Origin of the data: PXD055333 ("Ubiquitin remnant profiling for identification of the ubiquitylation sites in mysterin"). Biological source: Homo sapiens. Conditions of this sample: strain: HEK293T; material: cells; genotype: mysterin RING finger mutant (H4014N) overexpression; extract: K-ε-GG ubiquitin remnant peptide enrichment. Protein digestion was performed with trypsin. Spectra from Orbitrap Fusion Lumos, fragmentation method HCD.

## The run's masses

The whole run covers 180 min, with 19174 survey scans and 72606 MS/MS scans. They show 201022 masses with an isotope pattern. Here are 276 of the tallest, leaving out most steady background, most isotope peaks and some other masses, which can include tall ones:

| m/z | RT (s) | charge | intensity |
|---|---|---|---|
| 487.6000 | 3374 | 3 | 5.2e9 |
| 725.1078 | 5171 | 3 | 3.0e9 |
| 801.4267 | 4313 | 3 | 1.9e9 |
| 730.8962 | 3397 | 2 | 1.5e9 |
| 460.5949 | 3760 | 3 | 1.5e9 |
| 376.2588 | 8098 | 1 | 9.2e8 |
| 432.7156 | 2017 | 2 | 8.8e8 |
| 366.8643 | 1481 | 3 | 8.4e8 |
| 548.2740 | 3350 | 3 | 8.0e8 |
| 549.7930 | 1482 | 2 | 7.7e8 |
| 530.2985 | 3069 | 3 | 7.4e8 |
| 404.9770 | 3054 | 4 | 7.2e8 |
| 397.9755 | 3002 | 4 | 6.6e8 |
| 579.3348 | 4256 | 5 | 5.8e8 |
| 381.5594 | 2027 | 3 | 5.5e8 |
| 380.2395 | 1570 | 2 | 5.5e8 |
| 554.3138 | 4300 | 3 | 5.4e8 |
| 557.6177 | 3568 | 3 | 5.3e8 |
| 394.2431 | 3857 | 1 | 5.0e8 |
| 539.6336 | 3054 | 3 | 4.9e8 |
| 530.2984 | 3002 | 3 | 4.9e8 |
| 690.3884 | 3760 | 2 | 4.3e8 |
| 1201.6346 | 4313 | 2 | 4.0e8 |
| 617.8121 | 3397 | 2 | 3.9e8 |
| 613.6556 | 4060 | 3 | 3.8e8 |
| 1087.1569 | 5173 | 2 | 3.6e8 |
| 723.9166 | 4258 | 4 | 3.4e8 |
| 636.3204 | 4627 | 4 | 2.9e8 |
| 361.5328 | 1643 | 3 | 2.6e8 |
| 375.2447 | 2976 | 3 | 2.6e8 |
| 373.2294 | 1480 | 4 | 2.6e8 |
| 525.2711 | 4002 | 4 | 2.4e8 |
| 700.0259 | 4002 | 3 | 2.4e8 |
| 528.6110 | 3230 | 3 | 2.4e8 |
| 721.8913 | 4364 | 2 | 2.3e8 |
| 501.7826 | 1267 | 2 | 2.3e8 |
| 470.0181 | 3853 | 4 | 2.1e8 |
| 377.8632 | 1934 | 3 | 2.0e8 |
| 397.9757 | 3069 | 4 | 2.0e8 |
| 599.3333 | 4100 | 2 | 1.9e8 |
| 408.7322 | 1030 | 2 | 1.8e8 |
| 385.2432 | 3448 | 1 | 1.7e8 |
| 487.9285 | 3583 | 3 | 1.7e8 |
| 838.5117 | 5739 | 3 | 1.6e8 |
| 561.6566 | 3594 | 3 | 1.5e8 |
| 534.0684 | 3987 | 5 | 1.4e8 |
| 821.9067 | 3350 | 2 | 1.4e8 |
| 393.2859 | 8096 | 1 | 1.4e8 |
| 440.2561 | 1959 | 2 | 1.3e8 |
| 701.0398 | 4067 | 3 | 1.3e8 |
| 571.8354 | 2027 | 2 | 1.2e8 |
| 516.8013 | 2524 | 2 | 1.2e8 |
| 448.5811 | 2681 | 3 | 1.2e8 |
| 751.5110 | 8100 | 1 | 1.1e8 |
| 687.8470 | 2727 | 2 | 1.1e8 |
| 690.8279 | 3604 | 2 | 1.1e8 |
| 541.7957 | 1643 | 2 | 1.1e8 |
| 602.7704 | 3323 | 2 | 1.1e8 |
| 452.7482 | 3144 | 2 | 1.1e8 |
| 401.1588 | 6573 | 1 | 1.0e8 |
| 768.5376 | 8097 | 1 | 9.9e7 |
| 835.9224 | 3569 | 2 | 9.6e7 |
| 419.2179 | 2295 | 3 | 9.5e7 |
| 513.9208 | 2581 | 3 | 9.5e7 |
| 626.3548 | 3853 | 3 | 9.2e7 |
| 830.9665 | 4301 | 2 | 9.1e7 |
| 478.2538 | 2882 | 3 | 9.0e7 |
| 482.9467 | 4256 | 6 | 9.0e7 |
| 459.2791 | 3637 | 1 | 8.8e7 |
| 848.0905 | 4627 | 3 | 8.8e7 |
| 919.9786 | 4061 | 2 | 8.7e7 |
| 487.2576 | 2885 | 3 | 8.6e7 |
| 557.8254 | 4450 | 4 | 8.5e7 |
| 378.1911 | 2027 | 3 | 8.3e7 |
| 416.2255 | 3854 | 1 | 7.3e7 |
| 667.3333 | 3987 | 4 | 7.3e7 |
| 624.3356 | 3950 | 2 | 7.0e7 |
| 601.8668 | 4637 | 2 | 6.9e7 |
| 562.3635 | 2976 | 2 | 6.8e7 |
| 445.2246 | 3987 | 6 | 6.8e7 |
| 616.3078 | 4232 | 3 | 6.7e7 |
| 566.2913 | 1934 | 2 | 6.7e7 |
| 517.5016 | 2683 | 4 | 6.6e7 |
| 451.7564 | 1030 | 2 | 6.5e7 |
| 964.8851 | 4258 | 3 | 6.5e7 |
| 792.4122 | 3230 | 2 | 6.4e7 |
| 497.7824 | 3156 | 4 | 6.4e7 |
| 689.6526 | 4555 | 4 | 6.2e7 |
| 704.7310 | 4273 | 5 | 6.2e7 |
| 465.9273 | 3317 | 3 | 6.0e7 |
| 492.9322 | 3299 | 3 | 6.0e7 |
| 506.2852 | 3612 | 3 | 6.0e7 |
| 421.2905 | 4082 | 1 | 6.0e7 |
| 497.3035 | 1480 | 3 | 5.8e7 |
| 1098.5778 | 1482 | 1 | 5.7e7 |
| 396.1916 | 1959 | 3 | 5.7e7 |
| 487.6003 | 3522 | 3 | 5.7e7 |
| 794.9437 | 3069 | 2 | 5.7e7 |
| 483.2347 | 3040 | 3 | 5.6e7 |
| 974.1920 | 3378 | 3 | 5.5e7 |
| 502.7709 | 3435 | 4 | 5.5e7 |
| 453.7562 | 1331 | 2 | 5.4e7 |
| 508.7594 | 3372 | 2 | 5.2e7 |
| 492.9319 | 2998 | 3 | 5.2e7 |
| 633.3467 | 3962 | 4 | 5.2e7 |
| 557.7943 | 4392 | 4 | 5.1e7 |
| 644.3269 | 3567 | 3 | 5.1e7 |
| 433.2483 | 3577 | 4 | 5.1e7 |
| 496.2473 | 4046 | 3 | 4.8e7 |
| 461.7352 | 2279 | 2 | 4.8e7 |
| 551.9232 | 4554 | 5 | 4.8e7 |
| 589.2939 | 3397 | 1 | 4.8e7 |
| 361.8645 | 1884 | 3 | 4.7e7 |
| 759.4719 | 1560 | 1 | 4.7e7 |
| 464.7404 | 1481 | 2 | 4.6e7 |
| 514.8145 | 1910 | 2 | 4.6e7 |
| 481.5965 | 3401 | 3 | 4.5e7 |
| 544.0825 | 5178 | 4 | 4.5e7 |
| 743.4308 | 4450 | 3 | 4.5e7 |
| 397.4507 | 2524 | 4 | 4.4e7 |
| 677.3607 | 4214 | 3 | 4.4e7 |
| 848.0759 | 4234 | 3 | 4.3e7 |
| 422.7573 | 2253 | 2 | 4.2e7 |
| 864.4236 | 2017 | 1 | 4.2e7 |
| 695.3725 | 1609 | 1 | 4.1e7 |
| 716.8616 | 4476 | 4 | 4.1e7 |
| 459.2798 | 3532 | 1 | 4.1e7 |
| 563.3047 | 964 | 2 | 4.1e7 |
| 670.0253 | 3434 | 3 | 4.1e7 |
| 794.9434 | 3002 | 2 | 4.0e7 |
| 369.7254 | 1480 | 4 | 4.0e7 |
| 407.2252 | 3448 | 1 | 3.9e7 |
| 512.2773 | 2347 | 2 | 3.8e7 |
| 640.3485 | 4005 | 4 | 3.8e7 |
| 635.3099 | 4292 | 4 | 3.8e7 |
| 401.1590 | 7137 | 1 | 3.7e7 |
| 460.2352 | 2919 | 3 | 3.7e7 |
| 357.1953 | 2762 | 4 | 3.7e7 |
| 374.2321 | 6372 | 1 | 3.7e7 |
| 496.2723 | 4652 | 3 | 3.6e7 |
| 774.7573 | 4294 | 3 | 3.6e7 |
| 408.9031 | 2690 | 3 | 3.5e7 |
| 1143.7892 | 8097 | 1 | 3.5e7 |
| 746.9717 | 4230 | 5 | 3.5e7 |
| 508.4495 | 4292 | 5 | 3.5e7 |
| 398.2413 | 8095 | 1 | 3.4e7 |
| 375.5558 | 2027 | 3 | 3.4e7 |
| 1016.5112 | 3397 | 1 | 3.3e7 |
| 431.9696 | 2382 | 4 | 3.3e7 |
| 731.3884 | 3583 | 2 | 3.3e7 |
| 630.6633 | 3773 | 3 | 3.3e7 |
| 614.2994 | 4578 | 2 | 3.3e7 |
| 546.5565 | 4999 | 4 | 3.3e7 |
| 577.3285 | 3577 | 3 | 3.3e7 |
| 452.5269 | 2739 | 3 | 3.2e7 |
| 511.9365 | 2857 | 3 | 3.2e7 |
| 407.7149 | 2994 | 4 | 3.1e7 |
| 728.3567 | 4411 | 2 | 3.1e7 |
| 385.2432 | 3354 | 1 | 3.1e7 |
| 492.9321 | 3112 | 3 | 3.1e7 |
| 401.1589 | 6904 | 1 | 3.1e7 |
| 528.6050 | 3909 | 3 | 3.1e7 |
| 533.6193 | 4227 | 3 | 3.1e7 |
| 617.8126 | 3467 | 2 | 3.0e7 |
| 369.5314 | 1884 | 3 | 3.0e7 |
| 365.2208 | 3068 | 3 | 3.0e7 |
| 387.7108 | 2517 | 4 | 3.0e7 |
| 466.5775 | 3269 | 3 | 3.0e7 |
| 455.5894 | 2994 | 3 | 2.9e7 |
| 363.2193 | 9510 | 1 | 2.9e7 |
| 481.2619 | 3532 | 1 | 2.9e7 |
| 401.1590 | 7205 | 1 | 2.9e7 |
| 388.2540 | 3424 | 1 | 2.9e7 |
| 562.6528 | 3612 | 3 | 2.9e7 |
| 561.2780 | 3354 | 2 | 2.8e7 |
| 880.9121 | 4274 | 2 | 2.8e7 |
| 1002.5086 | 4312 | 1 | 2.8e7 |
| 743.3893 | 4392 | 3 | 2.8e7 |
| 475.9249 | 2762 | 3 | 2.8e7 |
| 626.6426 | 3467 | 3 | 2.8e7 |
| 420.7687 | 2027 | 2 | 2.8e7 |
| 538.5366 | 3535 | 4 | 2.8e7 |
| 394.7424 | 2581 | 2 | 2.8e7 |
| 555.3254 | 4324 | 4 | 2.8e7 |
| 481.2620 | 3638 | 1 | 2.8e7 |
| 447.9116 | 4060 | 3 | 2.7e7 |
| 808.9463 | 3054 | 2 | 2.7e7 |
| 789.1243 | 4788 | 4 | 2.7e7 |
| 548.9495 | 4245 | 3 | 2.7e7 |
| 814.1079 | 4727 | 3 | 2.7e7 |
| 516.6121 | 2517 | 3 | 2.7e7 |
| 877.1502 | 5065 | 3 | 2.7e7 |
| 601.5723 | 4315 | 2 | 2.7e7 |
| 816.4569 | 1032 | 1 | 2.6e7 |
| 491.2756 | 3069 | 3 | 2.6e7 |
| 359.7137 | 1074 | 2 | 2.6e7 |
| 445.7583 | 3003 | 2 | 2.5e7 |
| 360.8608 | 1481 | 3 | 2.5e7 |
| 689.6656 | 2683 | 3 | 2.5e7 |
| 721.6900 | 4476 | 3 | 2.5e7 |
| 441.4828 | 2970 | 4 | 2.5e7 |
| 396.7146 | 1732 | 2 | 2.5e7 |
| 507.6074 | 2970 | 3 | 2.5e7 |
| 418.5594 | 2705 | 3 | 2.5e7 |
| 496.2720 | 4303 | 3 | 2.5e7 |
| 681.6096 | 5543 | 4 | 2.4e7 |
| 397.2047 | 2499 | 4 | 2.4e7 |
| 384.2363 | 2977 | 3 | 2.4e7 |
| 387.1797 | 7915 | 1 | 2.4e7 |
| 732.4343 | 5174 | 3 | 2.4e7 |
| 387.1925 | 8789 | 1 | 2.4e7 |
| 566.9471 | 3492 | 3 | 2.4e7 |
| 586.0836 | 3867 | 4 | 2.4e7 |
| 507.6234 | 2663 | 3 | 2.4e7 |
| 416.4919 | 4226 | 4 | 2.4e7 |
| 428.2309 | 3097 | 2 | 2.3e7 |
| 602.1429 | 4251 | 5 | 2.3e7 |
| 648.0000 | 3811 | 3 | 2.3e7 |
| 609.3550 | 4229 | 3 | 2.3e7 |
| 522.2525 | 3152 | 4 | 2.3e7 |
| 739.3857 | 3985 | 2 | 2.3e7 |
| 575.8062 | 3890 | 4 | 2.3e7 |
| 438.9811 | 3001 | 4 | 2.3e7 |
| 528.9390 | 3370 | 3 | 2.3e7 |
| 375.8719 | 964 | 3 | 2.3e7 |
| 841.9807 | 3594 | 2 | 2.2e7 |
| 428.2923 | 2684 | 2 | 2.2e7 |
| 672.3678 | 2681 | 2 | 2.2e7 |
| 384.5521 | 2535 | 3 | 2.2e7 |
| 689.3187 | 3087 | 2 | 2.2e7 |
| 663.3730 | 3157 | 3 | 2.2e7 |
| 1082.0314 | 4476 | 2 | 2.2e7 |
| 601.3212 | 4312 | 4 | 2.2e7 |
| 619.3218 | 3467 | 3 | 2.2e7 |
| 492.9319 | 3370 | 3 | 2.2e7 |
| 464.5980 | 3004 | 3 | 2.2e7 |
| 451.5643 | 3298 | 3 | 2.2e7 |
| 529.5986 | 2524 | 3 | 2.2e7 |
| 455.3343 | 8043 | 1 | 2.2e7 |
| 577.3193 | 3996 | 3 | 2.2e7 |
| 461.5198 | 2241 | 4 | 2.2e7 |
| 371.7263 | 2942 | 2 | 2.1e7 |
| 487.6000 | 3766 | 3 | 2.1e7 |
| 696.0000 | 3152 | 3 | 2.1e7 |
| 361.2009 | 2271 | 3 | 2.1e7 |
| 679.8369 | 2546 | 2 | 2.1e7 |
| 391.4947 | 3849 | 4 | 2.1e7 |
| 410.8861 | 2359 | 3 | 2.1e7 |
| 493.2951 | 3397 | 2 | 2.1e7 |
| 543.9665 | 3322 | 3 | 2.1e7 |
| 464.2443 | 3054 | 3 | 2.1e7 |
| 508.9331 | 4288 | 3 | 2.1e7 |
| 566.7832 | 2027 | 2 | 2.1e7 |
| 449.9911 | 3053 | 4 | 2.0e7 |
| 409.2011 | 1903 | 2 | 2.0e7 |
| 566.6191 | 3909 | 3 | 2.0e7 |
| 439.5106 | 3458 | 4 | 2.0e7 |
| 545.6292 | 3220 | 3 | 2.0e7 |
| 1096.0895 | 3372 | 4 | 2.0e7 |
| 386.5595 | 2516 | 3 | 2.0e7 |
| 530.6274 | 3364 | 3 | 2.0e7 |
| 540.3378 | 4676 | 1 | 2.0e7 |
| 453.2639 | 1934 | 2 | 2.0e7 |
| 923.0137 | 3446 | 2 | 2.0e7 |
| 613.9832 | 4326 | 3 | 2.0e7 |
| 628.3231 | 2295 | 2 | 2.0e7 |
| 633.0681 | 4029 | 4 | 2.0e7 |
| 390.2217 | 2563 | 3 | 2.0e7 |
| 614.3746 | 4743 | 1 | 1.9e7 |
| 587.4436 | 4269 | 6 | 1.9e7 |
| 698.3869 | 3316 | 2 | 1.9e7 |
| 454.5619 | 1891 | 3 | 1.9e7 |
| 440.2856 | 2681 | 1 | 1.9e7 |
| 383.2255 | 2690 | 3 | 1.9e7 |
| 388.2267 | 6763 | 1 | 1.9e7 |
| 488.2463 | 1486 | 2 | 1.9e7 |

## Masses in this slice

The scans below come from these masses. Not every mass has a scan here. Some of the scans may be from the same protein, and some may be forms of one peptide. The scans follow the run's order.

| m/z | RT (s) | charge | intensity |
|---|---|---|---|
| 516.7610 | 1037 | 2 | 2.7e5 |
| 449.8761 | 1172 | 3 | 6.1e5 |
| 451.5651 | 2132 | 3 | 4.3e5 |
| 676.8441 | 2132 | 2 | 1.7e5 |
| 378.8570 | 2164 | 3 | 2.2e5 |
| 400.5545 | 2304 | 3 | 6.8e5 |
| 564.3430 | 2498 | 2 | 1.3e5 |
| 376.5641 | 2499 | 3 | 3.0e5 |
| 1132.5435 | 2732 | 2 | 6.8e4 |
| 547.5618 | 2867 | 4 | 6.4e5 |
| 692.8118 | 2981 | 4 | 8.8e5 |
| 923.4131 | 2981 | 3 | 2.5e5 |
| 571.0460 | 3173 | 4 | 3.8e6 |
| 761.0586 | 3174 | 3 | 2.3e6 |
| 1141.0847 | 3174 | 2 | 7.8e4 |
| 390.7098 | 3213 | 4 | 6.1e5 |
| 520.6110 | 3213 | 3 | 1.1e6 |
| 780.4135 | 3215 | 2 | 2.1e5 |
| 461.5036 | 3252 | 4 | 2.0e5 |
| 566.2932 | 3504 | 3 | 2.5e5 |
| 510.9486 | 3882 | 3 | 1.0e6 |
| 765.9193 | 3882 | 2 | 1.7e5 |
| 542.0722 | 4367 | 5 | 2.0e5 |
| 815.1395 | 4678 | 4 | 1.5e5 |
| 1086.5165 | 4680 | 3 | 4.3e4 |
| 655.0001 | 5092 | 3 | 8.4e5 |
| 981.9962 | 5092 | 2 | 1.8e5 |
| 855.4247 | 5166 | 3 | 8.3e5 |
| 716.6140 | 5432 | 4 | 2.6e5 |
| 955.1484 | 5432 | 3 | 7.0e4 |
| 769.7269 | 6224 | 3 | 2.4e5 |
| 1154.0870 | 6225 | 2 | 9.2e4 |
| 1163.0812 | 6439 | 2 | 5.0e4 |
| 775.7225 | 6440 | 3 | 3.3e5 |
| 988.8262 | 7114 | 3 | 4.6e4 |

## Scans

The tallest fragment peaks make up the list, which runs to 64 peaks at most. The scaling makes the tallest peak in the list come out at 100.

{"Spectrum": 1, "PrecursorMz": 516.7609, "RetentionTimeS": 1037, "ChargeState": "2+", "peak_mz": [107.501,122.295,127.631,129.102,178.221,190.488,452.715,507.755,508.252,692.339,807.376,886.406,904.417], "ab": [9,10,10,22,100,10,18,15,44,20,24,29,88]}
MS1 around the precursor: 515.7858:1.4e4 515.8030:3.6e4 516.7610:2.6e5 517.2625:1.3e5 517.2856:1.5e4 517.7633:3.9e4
Best candidate: KPDDGK[+114.0429]MK
Confidence in the match: 0.65
Next best: KPDDGKMK[+114.0429] (0.35)
The doubt is over which residue is modified.
Protein: Lactoylglutathione lyase (GLO1, Q04760)
Peak assignments (best match): y5 at 692.339; y7 at 904.417; y7++ at 452.715; b7 at 886.406; y1-H2O at 129.102; p-H2O++ at 507.755; p-NH3++ at 508.252

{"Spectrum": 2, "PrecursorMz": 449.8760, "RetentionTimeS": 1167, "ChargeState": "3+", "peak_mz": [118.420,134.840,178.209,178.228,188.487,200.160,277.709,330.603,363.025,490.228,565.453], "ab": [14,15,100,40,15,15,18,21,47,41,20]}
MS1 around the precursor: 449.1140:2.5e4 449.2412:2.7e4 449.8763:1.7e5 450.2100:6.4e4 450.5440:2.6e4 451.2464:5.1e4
Best candidate: QK[+114.0429]TQEEGEER
Confidence in the match: 0.60
Protein: Diablo IAP-binding mitochondrial protein (DIABLO, Q9NR28), if the peptide is right
Peak assignments: y4 at 490.228

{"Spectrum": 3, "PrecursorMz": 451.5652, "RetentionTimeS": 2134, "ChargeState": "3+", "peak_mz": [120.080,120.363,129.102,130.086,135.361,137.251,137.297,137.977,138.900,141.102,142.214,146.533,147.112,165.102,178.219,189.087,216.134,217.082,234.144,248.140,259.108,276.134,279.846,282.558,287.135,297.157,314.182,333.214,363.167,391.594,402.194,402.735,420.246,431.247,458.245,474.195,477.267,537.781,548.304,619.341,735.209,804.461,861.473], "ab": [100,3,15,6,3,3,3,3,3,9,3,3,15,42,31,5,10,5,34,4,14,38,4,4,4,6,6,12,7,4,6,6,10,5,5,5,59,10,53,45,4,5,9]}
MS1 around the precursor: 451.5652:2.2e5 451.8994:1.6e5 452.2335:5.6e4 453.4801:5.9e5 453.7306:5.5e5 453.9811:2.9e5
Best candidate: FQSEK[+114.0429]AAGSVSK
Confidence in the match: 0.99
Protein: Mitochondrial fission 1 protein (FIS1, Q9Y3D6)
Peak assignments: y1 at 147.112; y2 at 234.144; y3 at 333.214; y4 at 420.246; y5 at 477.267; y6 at 548.304; y7 at 619.341; y8 at 861.473; y8++ at 431.247; b2 at 276.134; b3 at 363.167; y1-H2O at 129.102; y1-NH3 at 130.086; y2-H2O at 216.134; b2-NH3 at 259.108; b4-H2O at 474.195; a2 at 248.140; SE-CO internal at 189.087; SE internal at 217.082; AAGS internal at 287.135; K[+114.0429]A internal at 314.182; immonium F at 120.080

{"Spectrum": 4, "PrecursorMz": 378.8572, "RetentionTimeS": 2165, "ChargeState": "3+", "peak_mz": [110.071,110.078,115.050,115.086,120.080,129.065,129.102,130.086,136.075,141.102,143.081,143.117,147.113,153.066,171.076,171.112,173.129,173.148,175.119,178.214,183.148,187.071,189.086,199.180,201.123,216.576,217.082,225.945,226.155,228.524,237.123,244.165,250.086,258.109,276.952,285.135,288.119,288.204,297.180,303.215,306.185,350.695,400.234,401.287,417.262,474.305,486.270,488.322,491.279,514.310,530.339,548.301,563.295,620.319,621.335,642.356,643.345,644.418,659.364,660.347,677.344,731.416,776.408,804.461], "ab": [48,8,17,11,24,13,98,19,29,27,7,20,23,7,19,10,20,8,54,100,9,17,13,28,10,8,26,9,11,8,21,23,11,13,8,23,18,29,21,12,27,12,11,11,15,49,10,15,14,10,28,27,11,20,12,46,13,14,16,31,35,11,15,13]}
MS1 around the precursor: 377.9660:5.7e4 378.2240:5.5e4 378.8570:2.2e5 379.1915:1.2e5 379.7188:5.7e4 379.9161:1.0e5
Best candidate: TDAAVEMK[+114.0429]R
Confidence in the match: 0.99
Protein: Drebrin (DBN1, Q16643)
Peak assignments: y1 at 175.119; y2 at 417.262; y3 at 548.301; y4 at 677.344; y5 at 776.408; b2 at 217.082; b3 at 288.119; y2-NH3 at 400.234; a2 at 189.086

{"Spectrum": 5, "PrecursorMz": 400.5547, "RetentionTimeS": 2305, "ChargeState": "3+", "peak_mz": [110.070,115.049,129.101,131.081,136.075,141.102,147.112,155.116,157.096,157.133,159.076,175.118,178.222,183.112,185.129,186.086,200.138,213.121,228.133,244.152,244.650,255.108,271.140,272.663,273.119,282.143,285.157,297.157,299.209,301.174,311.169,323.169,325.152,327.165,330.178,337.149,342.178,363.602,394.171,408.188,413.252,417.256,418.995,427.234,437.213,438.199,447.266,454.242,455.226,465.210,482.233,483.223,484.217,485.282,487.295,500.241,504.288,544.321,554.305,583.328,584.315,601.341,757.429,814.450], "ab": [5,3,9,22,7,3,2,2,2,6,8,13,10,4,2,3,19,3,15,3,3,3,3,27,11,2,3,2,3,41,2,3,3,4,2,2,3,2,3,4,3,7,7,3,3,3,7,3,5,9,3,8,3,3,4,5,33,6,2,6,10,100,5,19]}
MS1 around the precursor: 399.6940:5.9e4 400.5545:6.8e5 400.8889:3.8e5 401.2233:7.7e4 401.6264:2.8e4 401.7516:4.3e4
Best candidate: no confident match

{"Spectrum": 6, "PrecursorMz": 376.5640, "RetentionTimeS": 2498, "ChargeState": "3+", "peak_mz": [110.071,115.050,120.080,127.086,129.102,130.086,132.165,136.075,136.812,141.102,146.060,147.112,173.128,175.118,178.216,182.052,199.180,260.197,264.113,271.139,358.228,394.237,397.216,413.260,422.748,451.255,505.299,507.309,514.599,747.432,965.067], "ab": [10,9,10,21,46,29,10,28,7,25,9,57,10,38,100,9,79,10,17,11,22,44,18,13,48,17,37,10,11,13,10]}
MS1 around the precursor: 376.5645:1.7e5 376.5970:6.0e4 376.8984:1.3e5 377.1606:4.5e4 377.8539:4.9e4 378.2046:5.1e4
Best candidate: LIGPK[+114.0429]GSTLK
Confidence in the match: 0.95
Protein: KRR1 small subunit processome component homolog (KRR1, Q13601)
Peak assignments: y1 at 147.112; y2 at 260.197; y5 at 505.299; y6 at 747.432; y7++ at 422.748; y8++ at 451.255; y1-H2O at 129.102; y1-NH3 at 130.086; a2 at 199.180; GPK[+114.0429] internal at 397.216

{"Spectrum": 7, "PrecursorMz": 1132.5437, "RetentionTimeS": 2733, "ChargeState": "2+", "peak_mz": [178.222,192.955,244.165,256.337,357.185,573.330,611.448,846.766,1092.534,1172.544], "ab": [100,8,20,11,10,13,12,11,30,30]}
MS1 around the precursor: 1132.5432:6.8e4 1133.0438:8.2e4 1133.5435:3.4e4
Best candidate: IK[+114.0429]QHLENDPGSNEDTDIPK
Confidence in the match: 0.60
Protein: Thioredoxin-like protein 1 (TXNL1, O43396), if the peptide is right
Peak assignments: y2 at 244.165; y5 at 573.330; y11 at 1172.544; b8 at 1092.534

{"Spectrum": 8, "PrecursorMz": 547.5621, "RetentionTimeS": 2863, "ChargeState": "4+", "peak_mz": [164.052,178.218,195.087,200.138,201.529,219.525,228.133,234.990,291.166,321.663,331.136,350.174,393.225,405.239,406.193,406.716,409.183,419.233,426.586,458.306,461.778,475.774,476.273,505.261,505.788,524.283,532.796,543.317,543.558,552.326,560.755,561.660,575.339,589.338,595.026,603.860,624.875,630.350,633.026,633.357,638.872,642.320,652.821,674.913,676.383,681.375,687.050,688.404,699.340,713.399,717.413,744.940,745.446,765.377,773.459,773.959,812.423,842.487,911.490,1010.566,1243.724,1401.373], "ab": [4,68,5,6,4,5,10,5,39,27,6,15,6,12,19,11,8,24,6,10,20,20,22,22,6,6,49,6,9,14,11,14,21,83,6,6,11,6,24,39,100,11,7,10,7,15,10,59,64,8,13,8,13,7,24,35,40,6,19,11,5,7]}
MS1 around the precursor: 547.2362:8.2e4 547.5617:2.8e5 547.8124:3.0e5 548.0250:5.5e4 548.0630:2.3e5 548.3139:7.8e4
Best candidate: unidentified

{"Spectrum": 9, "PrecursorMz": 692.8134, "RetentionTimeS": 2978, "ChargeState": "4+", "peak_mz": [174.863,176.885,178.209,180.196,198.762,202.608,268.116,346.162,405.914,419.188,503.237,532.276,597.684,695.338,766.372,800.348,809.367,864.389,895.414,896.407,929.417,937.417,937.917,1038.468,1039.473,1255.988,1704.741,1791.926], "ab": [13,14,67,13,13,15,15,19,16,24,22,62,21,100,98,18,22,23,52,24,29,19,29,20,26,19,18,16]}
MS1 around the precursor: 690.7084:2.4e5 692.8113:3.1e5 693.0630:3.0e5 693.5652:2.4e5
Best candidate: QK[+114.0429]TQEEGEERAESEQEAYLRED
Confidence in the match: 0.60
Protein: Diablo IAP-binding mitochondrial protein (DIABLO, Q9NR28), if the peptide is right
Peak assignments: y3 at 419.188; y4 at 532.276; y5 at 695.338; y6 at 766.372; y7 at 895.414; b15++ at 937.417; y8-H2O++ at 503.237; b13-NH3++ at 800.348; b14-H2O++ at 864.389; b15++ M+1 at 937.917

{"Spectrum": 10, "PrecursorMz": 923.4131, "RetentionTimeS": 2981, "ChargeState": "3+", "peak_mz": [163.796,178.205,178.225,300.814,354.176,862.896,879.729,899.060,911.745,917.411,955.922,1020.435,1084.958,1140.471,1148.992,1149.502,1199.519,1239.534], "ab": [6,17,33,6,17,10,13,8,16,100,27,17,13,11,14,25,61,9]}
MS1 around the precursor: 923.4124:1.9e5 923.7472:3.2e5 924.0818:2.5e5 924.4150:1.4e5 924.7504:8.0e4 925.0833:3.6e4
Best candidate: QK[+114.0429]TQEEGEERAESEQEAYLRED
Confidence in the match: 0.90
Protein: Diablo IAP-binding mitochondrial protein (DIABLO, Q9NR28)
Peak assignments: y10 at 1239.534; y14++ at 862.896; y16++ at 955.922; y17++ at 1020.435; y18++ at 1084.958; y19++ at 1148.992; y20++ at 1199.519; y19-NH3++ at 1140.471; b2-NH3 at 354.176; p-H2O+++ at 917.411; y19++ M+1 at 1149.502

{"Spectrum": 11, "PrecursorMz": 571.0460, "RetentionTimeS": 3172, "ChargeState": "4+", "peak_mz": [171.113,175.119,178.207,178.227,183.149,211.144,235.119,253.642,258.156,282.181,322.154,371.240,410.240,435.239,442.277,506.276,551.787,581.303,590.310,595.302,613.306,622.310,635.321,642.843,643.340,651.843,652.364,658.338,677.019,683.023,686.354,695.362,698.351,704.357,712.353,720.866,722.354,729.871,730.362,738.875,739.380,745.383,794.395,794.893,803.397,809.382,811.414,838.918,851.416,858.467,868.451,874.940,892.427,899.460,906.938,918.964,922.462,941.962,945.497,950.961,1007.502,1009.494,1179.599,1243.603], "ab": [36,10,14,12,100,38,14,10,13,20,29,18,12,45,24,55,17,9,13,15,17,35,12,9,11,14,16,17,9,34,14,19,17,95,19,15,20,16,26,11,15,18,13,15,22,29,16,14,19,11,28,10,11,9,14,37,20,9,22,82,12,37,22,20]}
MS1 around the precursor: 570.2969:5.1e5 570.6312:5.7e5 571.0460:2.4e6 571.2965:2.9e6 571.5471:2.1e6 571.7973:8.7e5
Best candidate: AVPIAQK[+114.0429]SEPHSLSSEALM[+15.9949]R
Confidence in the match: 0.99
Protein: Diablo IAP-binding mitochondrial protein (DIABLO, Q9NR28)
Peak assignments: y1 at 175.119; y2 at 322.154; y3 at 435.239; y4 at 506.276; y4++ at 253.642; y5 at 635.321; y6 at 722.354; y7 at 809.382; y8 at 922.462; y9 at 1009.494; y11 at 1243.603; y11++ at 622.310; y14++ at 851.416; y16++ at 950.961; y17++ at 1007.502; y18+++ at 704.357; b2 at 171.113; y2-CH4SO at 258.156; y3-CH4SO at 371.240; y4-CH4SO at 442.277; y7-CH4SO at 745.383; y8-CH4SO at 858.467; y9-CH4SO at 945.497; y11-CH4SO++ at 590.310; y11-H2O++ at 613.306; y15-NH3++ at 906.938; y16-CH4SO++ at 918.964; y16-H2O++ at 941.962; PI-CO internal at 183.149; PI internal at 211.144; PH internal at 235.119; PIA internal at 282.181; PIAQ internal at 410.240

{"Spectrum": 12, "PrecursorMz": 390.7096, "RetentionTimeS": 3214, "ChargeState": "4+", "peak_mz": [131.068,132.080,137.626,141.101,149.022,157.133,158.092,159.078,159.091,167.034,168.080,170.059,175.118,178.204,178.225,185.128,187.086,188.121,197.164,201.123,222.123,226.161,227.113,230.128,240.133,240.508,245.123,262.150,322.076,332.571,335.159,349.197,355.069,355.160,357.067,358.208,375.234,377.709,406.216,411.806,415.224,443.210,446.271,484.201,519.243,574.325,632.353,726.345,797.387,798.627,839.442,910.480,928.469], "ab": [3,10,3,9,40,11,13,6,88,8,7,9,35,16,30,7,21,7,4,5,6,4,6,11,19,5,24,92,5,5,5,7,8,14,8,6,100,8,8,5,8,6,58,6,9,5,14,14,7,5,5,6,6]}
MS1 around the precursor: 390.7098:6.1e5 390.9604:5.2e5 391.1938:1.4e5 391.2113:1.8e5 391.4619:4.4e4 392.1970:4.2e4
Best candidate: EKDEK[+114.0429]IAWALSR
Confidence in the match: 0.90
Protein: Lactoylglutathione lyase (GLO1, Q04760)
Peak assignments: y1 at 175.118; y2 at 262.150; y3 at 375.234; y3++ at 188.121; y4 at 446.271; y5 at 632.353; b7 at 928.469; y1-NH3 at 158.092; y2-NH3 at 245.123; y3-NH3 at 358.208; b2-H2O at 240.133; b3-H2O at 355.160; b4-H2O at 484.201; b5-H2O at 726.345; IA-CO internal at 157.133; IA internal at 185.128; LS internal at 201.123; immonium W at 159.091

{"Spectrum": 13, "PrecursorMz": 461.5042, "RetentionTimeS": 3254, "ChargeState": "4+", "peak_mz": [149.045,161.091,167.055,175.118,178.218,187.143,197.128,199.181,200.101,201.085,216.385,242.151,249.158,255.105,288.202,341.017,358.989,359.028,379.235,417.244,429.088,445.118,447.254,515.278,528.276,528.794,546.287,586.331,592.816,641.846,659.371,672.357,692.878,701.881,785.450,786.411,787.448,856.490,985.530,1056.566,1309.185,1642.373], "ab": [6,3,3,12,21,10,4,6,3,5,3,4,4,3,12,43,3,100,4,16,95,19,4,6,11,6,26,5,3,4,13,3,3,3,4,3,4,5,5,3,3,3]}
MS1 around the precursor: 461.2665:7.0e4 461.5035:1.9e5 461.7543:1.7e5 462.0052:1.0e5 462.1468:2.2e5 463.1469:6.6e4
Best candidate: KAETK[+114.0429]LAEAQIEELR
Confidence in the match: 0.55
Next best: K[+114.0429]AETKLAEAQIEELR (0.45)
The doubt is over which residue is modified.
Protein: Diablo IAP-binding mitochondrial protein (DIABLO, Q9NR28)
Peak assignments (best match): y1 at 175.118; y2 at 288.202; y3 at 417.244; y4 at 546.287; y5 at 659.371; b6 at 785.450; b7 at 856.490; b8 at 985.530; b9 at 1056.566; b10++ at 592.816; y4-H2O at 528.276

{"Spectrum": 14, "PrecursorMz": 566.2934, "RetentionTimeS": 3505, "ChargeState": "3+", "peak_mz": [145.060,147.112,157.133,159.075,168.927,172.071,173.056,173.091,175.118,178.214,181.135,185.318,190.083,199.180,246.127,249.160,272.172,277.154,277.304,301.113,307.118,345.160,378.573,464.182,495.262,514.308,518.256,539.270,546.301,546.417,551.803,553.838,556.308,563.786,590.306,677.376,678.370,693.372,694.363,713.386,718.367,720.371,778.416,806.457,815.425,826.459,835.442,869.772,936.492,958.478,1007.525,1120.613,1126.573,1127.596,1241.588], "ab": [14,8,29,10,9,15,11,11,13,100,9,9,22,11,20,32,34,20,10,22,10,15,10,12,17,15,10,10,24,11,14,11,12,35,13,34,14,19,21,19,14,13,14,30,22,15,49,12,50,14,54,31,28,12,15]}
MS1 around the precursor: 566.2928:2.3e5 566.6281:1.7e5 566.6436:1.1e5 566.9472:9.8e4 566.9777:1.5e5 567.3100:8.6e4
Best candidate: DGQYILATGTYK[+114.0429]PR
Confidence in the match: 0.99
Protein: Nucleolar protein 10 (NOL10, Q9BSC4)
Peak assignments: y1 at 175.118; y2 at 272.172; y3 at 514.308; y4 at 677.376; y5 at 778.416; y6 at 835.442; y7 at 936.492; y8 at 1007.525; y9 at 1120.613; b2 at 173.056; b3 at 301.113; b4 at 464.182; y8-H2O++ at 495.262; y9-H2O++ at 551.803; a2 at 145.060

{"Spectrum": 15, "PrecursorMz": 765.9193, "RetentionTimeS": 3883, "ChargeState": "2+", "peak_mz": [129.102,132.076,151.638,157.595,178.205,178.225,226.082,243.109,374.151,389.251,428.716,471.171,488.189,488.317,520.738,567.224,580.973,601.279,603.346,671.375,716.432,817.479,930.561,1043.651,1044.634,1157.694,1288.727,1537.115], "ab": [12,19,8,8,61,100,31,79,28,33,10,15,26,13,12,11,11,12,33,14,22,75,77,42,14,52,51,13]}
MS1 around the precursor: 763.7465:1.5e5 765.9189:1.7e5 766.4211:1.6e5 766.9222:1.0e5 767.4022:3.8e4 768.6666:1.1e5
Best candidate: NQMNLLTLDVK[+114.0429]K
Confidence in the match: 0.98
Protein: Mitofusin-1 (MFN1, Q8IWA4)
Peak assignments: y2 at 389.251; y3 at 488.317; y4 at 603.346; y5 at 716.432; y6 at 817.479; y7 at 930.561; y8 at 1043.651; y9 at 1157.694; y10 at 1288.727; b2 at 243.109; b3 at 374.151; b4 at 488.189; b5 at 601.279; y1-H2O at 129.102; b2-NH3 at 226.082; b4-NH3 at 471.171

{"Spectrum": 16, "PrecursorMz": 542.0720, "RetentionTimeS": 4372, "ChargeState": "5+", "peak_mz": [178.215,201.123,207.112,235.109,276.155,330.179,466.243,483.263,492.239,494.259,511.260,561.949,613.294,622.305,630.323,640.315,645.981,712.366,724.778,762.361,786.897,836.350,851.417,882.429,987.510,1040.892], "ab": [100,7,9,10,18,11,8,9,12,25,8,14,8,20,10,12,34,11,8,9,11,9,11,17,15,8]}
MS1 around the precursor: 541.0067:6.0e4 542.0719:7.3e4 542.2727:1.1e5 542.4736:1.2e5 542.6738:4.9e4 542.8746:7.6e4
Best candidate: FSLYFLAYEDKNDIPKEK[+114.0429]DEK
Confidence in the match: 0.80
Next best: FSLYFLAYEDKNDIPK[+114.0429]EKDEK (0.05)
The doubt is over which residue is modified.
Protein: Lactoylglutathione lyase (GLO1, Q04760)
Peak assignments (best match): y2 at 276.155; y5 at 762.361; y7 at 987.510; y7++ at 494.259; y12++ at 786.897; y13++ at 851.417; y14+++ at 622.305; y15+++ at 645.981; b2 at 235.109; b4 at 511.260; b3-H2O at 330.179; b5-H2O at 640.315; a2 at 207.112; a4 at 483.263; SL internal at 201.123; PKEK[+114.0429]D internal at 712.366

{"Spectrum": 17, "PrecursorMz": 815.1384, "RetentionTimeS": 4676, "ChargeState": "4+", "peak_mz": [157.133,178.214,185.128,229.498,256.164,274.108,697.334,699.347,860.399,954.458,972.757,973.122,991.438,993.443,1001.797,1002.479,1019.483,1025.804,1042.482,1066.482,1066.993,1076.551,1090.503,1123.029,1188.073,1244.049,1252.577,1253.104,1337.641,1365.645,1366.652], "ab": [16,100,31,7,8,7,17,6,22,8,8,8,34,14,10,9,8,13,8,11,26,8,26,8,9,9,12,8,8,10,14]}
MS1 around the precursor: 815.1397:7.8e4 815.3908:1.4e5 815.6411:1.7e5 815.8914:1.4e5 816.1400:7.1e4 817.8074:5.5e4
Best candidate: LAASGEGGLQELSGHFENQK[+114.0429]VMYGFC[+57.0215]SVK
Confidence in the match: 0.90
Protein: Drebrin (DBN1, Q16643)
Peak assignments: y6 at 697.334; y7 at 860.399; y8 at 991.438; y9 at 1090.503; y17++ at 1066.482; y18++ at 1123.029; b2 at 185.128; b3 at 256.164; b19-H2O++ at 954.458; a2 at 157.133; y17++ M+1 at 1066.993

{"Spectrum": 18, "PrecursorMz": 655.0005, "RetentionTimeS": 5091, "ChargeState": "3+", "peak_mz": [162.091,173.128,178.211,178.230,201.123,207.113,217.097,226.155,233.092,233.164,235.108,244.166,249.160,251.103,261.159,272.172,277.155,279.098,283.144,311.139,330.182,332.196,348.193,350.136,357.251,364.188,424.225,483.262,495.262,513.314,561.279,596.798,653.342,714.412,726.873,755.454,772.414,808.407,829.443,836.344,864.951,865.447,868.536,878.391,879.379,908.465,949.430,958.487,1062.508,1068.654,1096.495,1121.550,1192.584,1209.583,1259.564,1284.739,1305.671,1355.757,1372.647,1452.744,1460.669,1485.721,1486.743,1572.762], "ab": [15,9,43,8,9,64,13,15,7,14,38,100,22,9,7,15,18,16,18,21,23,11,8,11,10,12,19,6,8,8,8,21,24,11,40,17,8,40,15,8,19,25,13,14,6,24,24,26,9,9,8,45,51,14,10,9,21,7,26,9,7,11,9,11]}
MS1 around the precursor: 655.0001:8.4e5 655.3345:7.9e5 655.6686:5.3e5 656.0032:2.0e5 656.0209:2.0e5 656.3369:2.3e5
Best candidate: FSLYFLAYEDKNDIPK
Confidence in the match: 0.99
Protein: Lactoylglutathione lyase (GLO1, Q04760)
Peak assignments: y2 at 244.166; y3 at 357.251; y6 at 714.412; y7 at 829.443; y8 at 958.487; y9 at 1121.550; y9++ at 561.279; y10 at 1192.584; y10++ at 596.798; y11 at 1305.671; y11++ at 653.342; y12 at 1452.744; y12++ at 726.873; y13++ at 808.407; y14++ at 864.951; y15++ at 908.465; b2 at 235.108; b3 at 348.193; y2-H2O at 226.155; b2-H2O at 217.097; b3-H2O at 330.182; a2 at 207.113; SL-CO internal at 173.128; SL internal at 201.123; FL-CO internal at 233.164; LY-CO internal at 249.160; FL internal at 261.159; LY internal at 277.155; YF-CO internal at 283.144; YF internal at 311.139; FLA internal at 332.196; SLY internal at 364.188; LYF internal at 424.225; YFLA internal at 495.262; y14++ M+1 at 865.447

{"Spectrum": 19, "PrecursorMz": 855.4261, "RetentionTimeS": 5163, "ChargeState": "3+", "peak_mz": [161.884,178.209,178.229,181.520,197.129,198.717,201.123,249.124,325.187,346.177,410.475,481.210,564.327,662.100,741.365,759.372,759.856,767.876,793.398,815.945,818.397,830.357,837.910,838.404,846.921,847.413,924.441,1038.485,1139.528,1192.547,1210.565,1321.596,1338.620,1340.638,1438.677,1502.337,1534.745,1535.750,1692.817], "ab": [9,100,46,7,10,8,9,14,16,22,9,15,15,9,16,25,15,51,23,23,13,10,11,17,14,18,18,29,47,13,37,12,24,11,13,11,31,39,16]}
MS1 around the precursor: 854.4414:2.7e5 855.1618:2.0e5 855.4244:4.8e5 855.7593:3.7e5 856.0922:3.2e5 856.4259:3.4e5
Best candidate: ISYFTFIGTPVQATNMNDFK[+114.0429]R
Confidence in the match: 0.99
Protein: Thioredoxin-like protein 1 (TXNL1, O43396)
Peak assignments: y3 at 564.327; y5 at 793.398; y6 at 924.441; y7 at 1038.485; y8 at 1139.528; y9 at 1210.565; y10 at 1338.620; y12 at 1534.745; y12++ at 767.876; y13++ at 818.397; y14 at 1692.817; y14++ at 846.921; b2 at 201.123; b6 at 759.372; y9-H2O at 1192.547; y10-NH3 at 1321.596; y14-H2O++ at 837.910; y14-NH3++ at 838.404; b3-H2O at 346.177; b6-H2O at 741.365; PV internal at 197.129; FT internal at 249.124; PVQ internal at 325.187; y12 M+1 at 1535.750

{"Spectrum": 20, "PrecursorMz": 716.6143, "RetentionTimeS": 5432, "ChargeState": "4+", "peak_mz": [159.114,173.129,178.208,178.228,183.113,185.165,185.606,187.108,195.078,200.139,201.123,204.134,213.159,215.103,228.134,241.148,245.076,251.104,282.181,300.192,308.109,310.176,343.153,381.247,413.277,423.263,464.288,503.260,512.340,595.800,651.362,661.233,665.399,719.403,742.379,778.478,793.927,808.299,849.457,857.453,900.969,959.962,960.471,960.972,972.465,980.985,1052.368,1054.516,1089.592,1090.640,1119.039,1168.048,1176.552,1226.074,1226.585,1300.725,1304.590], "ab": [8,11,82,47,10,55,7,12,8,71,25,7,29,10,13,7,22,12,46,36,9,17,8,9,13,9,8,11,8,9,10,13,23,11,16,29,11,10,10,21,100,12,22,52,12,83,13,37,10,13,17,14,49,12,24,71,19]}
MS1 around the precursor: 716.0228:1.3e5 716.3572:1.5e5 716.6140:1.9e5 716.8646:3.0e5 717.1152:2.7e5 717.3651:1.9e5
Best candidate: LSVLVDEFC[+57.0215]SEFHPNPDVLK[+114.0429]IYK
Confidence in the match: 0.98
Protein: Mitofusin-1 (MFN1, Q8IWA4)
Peak assignments: y2 at 310.176; y3 at 423.263; y4 at 665.399; y5 at 778.478; y10 at 1300.725; y11++ at 719.403; y13++ at 857.453; y14++ at 900.969; y15++ at 980.985; y16++ at 1054.516; y17++ at 1119.039; y18++ at 1176.552; b2 at 201.123; b3 at 300.192; b4 at 413.277; b5 at 512.340; y15-NH3++ at 972.465; y18-NH3++ at 1168.048; b2-H2O at 183.113; b3-H2O at 282.181; a2 at 173.129; SV-CO internal at 159.114; VL-CO internal at 185.165; SV internal at 187.108; VL internal at 213.159; VD internal at 215.103; DE internal at 245.076; FC[+57.0215] internal at 308.109

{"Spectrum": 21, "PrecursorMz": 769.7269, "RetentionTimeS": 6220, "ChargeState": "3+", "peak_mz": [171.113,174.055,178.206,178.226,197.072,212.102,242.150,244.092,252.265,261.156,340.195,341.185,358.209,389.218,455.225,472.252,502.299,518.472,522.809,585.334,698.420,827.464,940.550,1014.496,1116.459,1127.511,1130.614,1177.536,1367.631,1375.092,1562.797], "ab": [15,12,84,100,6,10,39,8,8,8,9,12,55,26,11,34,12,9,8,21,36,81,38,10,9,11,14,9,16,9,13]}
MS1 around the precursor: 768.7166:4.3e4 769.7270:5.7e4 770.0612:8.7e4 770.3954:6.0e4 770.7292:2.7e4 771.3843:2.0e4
Best candidate: GLAFIQDPDGYW[+3.9949]IEILNPNK
Confidence in the match: 0.90
Protein: Lactoylglutathione lyase (GLO1, Q04760)
Peak assignments: y2 at 261.156; y3 at 358.209; y4 at 472.252; y5 at 585.334; y6 at 698.420; y7 at 827.464; y8 at 940.550; y9 at 1130.614; y13 at 1562.797; b2 at 171.113; b3 at 242.150; b4 at 389.218; b5 at 502.299; b10 at 1014.496; b11 at 1177.536; b12 at 1367.631; y3-NH3 at 341.185; y4-NH3 at 455.225; NP internal at 212.102; QD internal at 244.092

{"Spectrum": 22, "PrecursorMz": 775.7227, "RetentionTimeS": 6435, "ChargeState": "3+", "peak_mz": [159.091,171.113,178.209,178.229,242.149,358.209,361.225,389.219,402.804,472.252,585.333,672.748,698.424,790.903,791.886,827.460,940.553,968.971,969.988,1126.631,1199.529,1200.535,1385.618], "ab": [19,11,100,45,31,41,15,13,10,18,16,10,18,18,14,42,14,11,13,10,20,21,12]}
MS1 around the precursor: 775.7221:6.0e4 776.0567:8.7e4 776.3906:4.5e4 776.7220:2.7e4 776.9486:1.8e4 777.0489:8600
Compared with scan 21, this peptide measures about 17.99 Da heavier. Shared peaks include scan 21's b3, b4, y3, y4, y5, y6, y7 and y8. Shifted by that mass: that scan's b12 to 1385.618.
Best candidate: GLAFIQDPDGYWIEILNPNK with a sodium ion in place of a proton (+21.982 Da); the site is not settled
Confidence in the match: 0.90
Protein: Lactoylglutathione lyase (GLO1, Q04760)
Peak assignments: y3 at 358.209; y4 at 472.252; y5 at 585.333; y6 at 698.424; y7 at 827.460; y8 at 940.553; y9 at 1126.631; y13++ at 790.903; y16++ at 968.971; b2 at 171.113; b3 at 242.149; b4 at 389.219; b11 at 1199.529; b12 at 1385.618; a4 at 361.225; immonium W at 159.091; b11 M+1 at 1200.535

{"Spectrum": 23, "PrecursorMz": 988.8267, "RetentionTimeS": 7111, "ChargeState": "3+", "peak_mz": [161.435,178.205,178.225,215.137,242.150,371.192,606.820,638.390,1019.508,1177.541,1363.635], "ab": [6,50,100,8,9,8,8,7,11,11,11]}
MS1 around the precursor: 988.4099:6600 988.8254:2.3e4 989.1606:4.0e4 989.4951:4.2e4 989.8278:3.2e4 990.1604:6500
Best candidate: GLAFIQDPDGYWIEILNPNK[+114.0429]MATLM
Confidence in the match: 0.60
Protein: Lactoylglutathione lyase (GLO1, Q04760), if the peptide is right
Peak assignments: y8 at 1019.508; b3 at 242.150; b11 at 1177.541; b12 at 1363.635

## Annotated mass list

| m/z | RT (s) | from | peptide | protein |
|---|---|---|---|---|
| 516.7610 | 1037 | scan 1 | KPDDGK[+114.0429]MK (site uncertain) | GLO1 |
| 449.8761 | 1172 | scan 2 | QK[+114.0429]TQEEGEER (uncertain) | DIABLO, if the peptide is right |
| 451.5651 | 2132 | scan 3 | FQSEK[+114.0429]AAGSVSK | FIS1 |
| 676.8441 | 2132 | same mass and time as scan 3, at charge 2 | FQSEK[+114.0429]AAGSVSK | FIS1 |
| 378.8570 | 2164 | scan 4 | TDAAVEMK[+114.0429]R | DBN1 |
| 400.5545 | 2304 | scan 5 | unknown | - |
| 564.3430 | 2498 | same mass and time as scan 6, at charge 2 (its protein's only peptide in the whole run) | LIGPK[+114.0429]GSTLK | KRR1 (rests on one peptide) |
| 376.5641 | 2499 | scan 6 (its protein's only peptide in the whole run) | LIGPK[+114.0429]GSTLK | KRR1 (rests on one peptide) |
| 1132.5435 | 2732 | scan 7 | IK[+114.0429]QHLENDPGSNEDTDIPK (uncertain) | TXNL1, if the peptide is right |
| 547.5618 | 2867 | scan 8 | unknown | - |
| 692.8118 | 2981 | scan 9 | QK[+114.0429]TQEEGEERAESEQEAYLRED (uncertain) | DIABLO, if the peptide is right |
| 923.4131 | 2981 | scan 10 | QK[+114.0429]TQEEGEERAESEQEAYLRED | DIABLO |
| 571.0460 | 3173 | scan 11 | AVPIAQK[+114.0429]SEPHSLSSEALM[+15.9949]R | DIABLO |
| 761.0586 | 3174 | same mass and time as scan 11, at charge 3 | AVPIAQK[+114.0429]SEPHSLSSEALM[+15.9949]R | DIABLO |
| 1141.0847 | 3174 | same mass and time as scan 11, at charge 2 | AVPIAQK[+114.0429]SEPHSLSSEALM[+15.9949]R | DIABLO |
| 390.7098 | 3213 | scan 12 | EKDEK[+114.0429]IAWALSR | GLO1 |
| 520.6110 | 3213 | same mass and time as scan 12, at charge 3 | EKDEK[+114.0429]IAWALSR | GLO1 |
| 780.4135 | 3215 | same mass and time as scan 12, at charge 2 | EKDEK[+114.0429]IAWALSR | GLO1 |
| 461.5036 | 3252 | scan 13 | KAETK[+114.0429]LAEAQIEELR (site uncertain) | DIABLO |
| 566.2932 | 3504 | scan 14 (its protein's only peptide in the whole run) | DGQYILATGTYK[+114.0429]PR | NOL10 (rests on one peptide) |
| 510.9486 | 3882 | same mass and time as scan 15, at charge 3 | NQMNLLTLDVK[+114.0429]K | MFN1 |
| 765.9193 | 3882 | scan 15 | NQMNLLTLDVK[+114.0429]K | MFN1 |
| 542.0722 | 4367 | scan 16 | FSLYFLAYEDKNDIPKEK[+114.0429]DEK (site uncertain) | GLO1 |
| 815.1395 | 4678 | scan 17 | LAASGEGGLQELSGHFENQK[+114.0429]VMYGFC[+57.0215]SVK | DBN1 |
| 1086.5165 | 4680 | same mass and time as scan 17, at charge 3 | LAASGEGGLQELSGHFENQK[+114.0429]VMYGFC[+57.0215]SVK | DBN1 |
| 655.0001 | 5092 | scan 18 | FSLYFLAYEDKNDIPK | GLO1 |
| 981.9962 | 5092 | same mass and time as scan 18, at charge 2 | FSLYFLAYEDKNDIPK | GLO1 |
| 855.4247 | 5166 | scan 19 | ISYFTFIGTPVQATNMNDFK[+114.0429]R | TXNL1 |
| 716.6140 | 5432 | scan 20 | LSVLVDEFC[+57.0215]SEFHPNPDVLK[+114.0429]IYK | MFN1 |
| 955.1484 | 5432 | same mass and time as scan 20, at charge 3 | LSVLVDEFC[+57.0215]SEFHPNPDVLK[+114.0429]IYK | MFN1 |
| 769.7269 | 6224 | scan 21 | GLAFIQDPDGYW[+3.9949]IEILNPNK | GLO1 |
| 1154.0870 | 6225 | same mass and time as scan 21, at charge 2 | GLAFIQDPDGYW[+3.9949]IEILNPNK | GLO1 |
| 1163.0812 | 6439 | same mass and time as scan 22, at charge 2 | GLAFIQDPDGYWIEILNPNK plus a sodium ion in place of a proton (+21.982 Da), site not determined | GLO1 |
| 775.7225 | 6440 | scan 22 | GLAFIQDPDGYWIEILNPNK with a sodium ion in place of a proton (+21.982 Da); the site is not settled | GLO1 |
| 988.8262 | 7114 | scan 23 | GLAFIQDPDGYWIEILNPNK[+114.0429]MATLM (uncertain) | GLO1, if the peptide is right |

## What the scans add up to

- Scans 1, 12, 16, 18, 21 and 22: 5 peptides of Lactoylglutathione lyase (GLO1, Q04760). These scans cover residues 68-95 and 152-179 of its 184 residues. Scan 23 may belong here too.
- Scans 4 and 17: 2 peptides of Drebrin (DBN1, Q16643). These scans cover residues 43-71 and 166-174 of its 649 residues.
- Scans 10, 11 and 13: 3 peptides of Diablo IAP-binding mitochondrial protein (DIABLO, Q9NR28). These scans cover residues 56-75 and 203-239 of its 239 residues. Scans 2 and 9 may belong here too.
- Scans 15 and 20: 2 peptides of Mitofusin-1 (MFN1, Q8IWA4). These scans cover residues 385-396 and 420-442 of its 741 residues.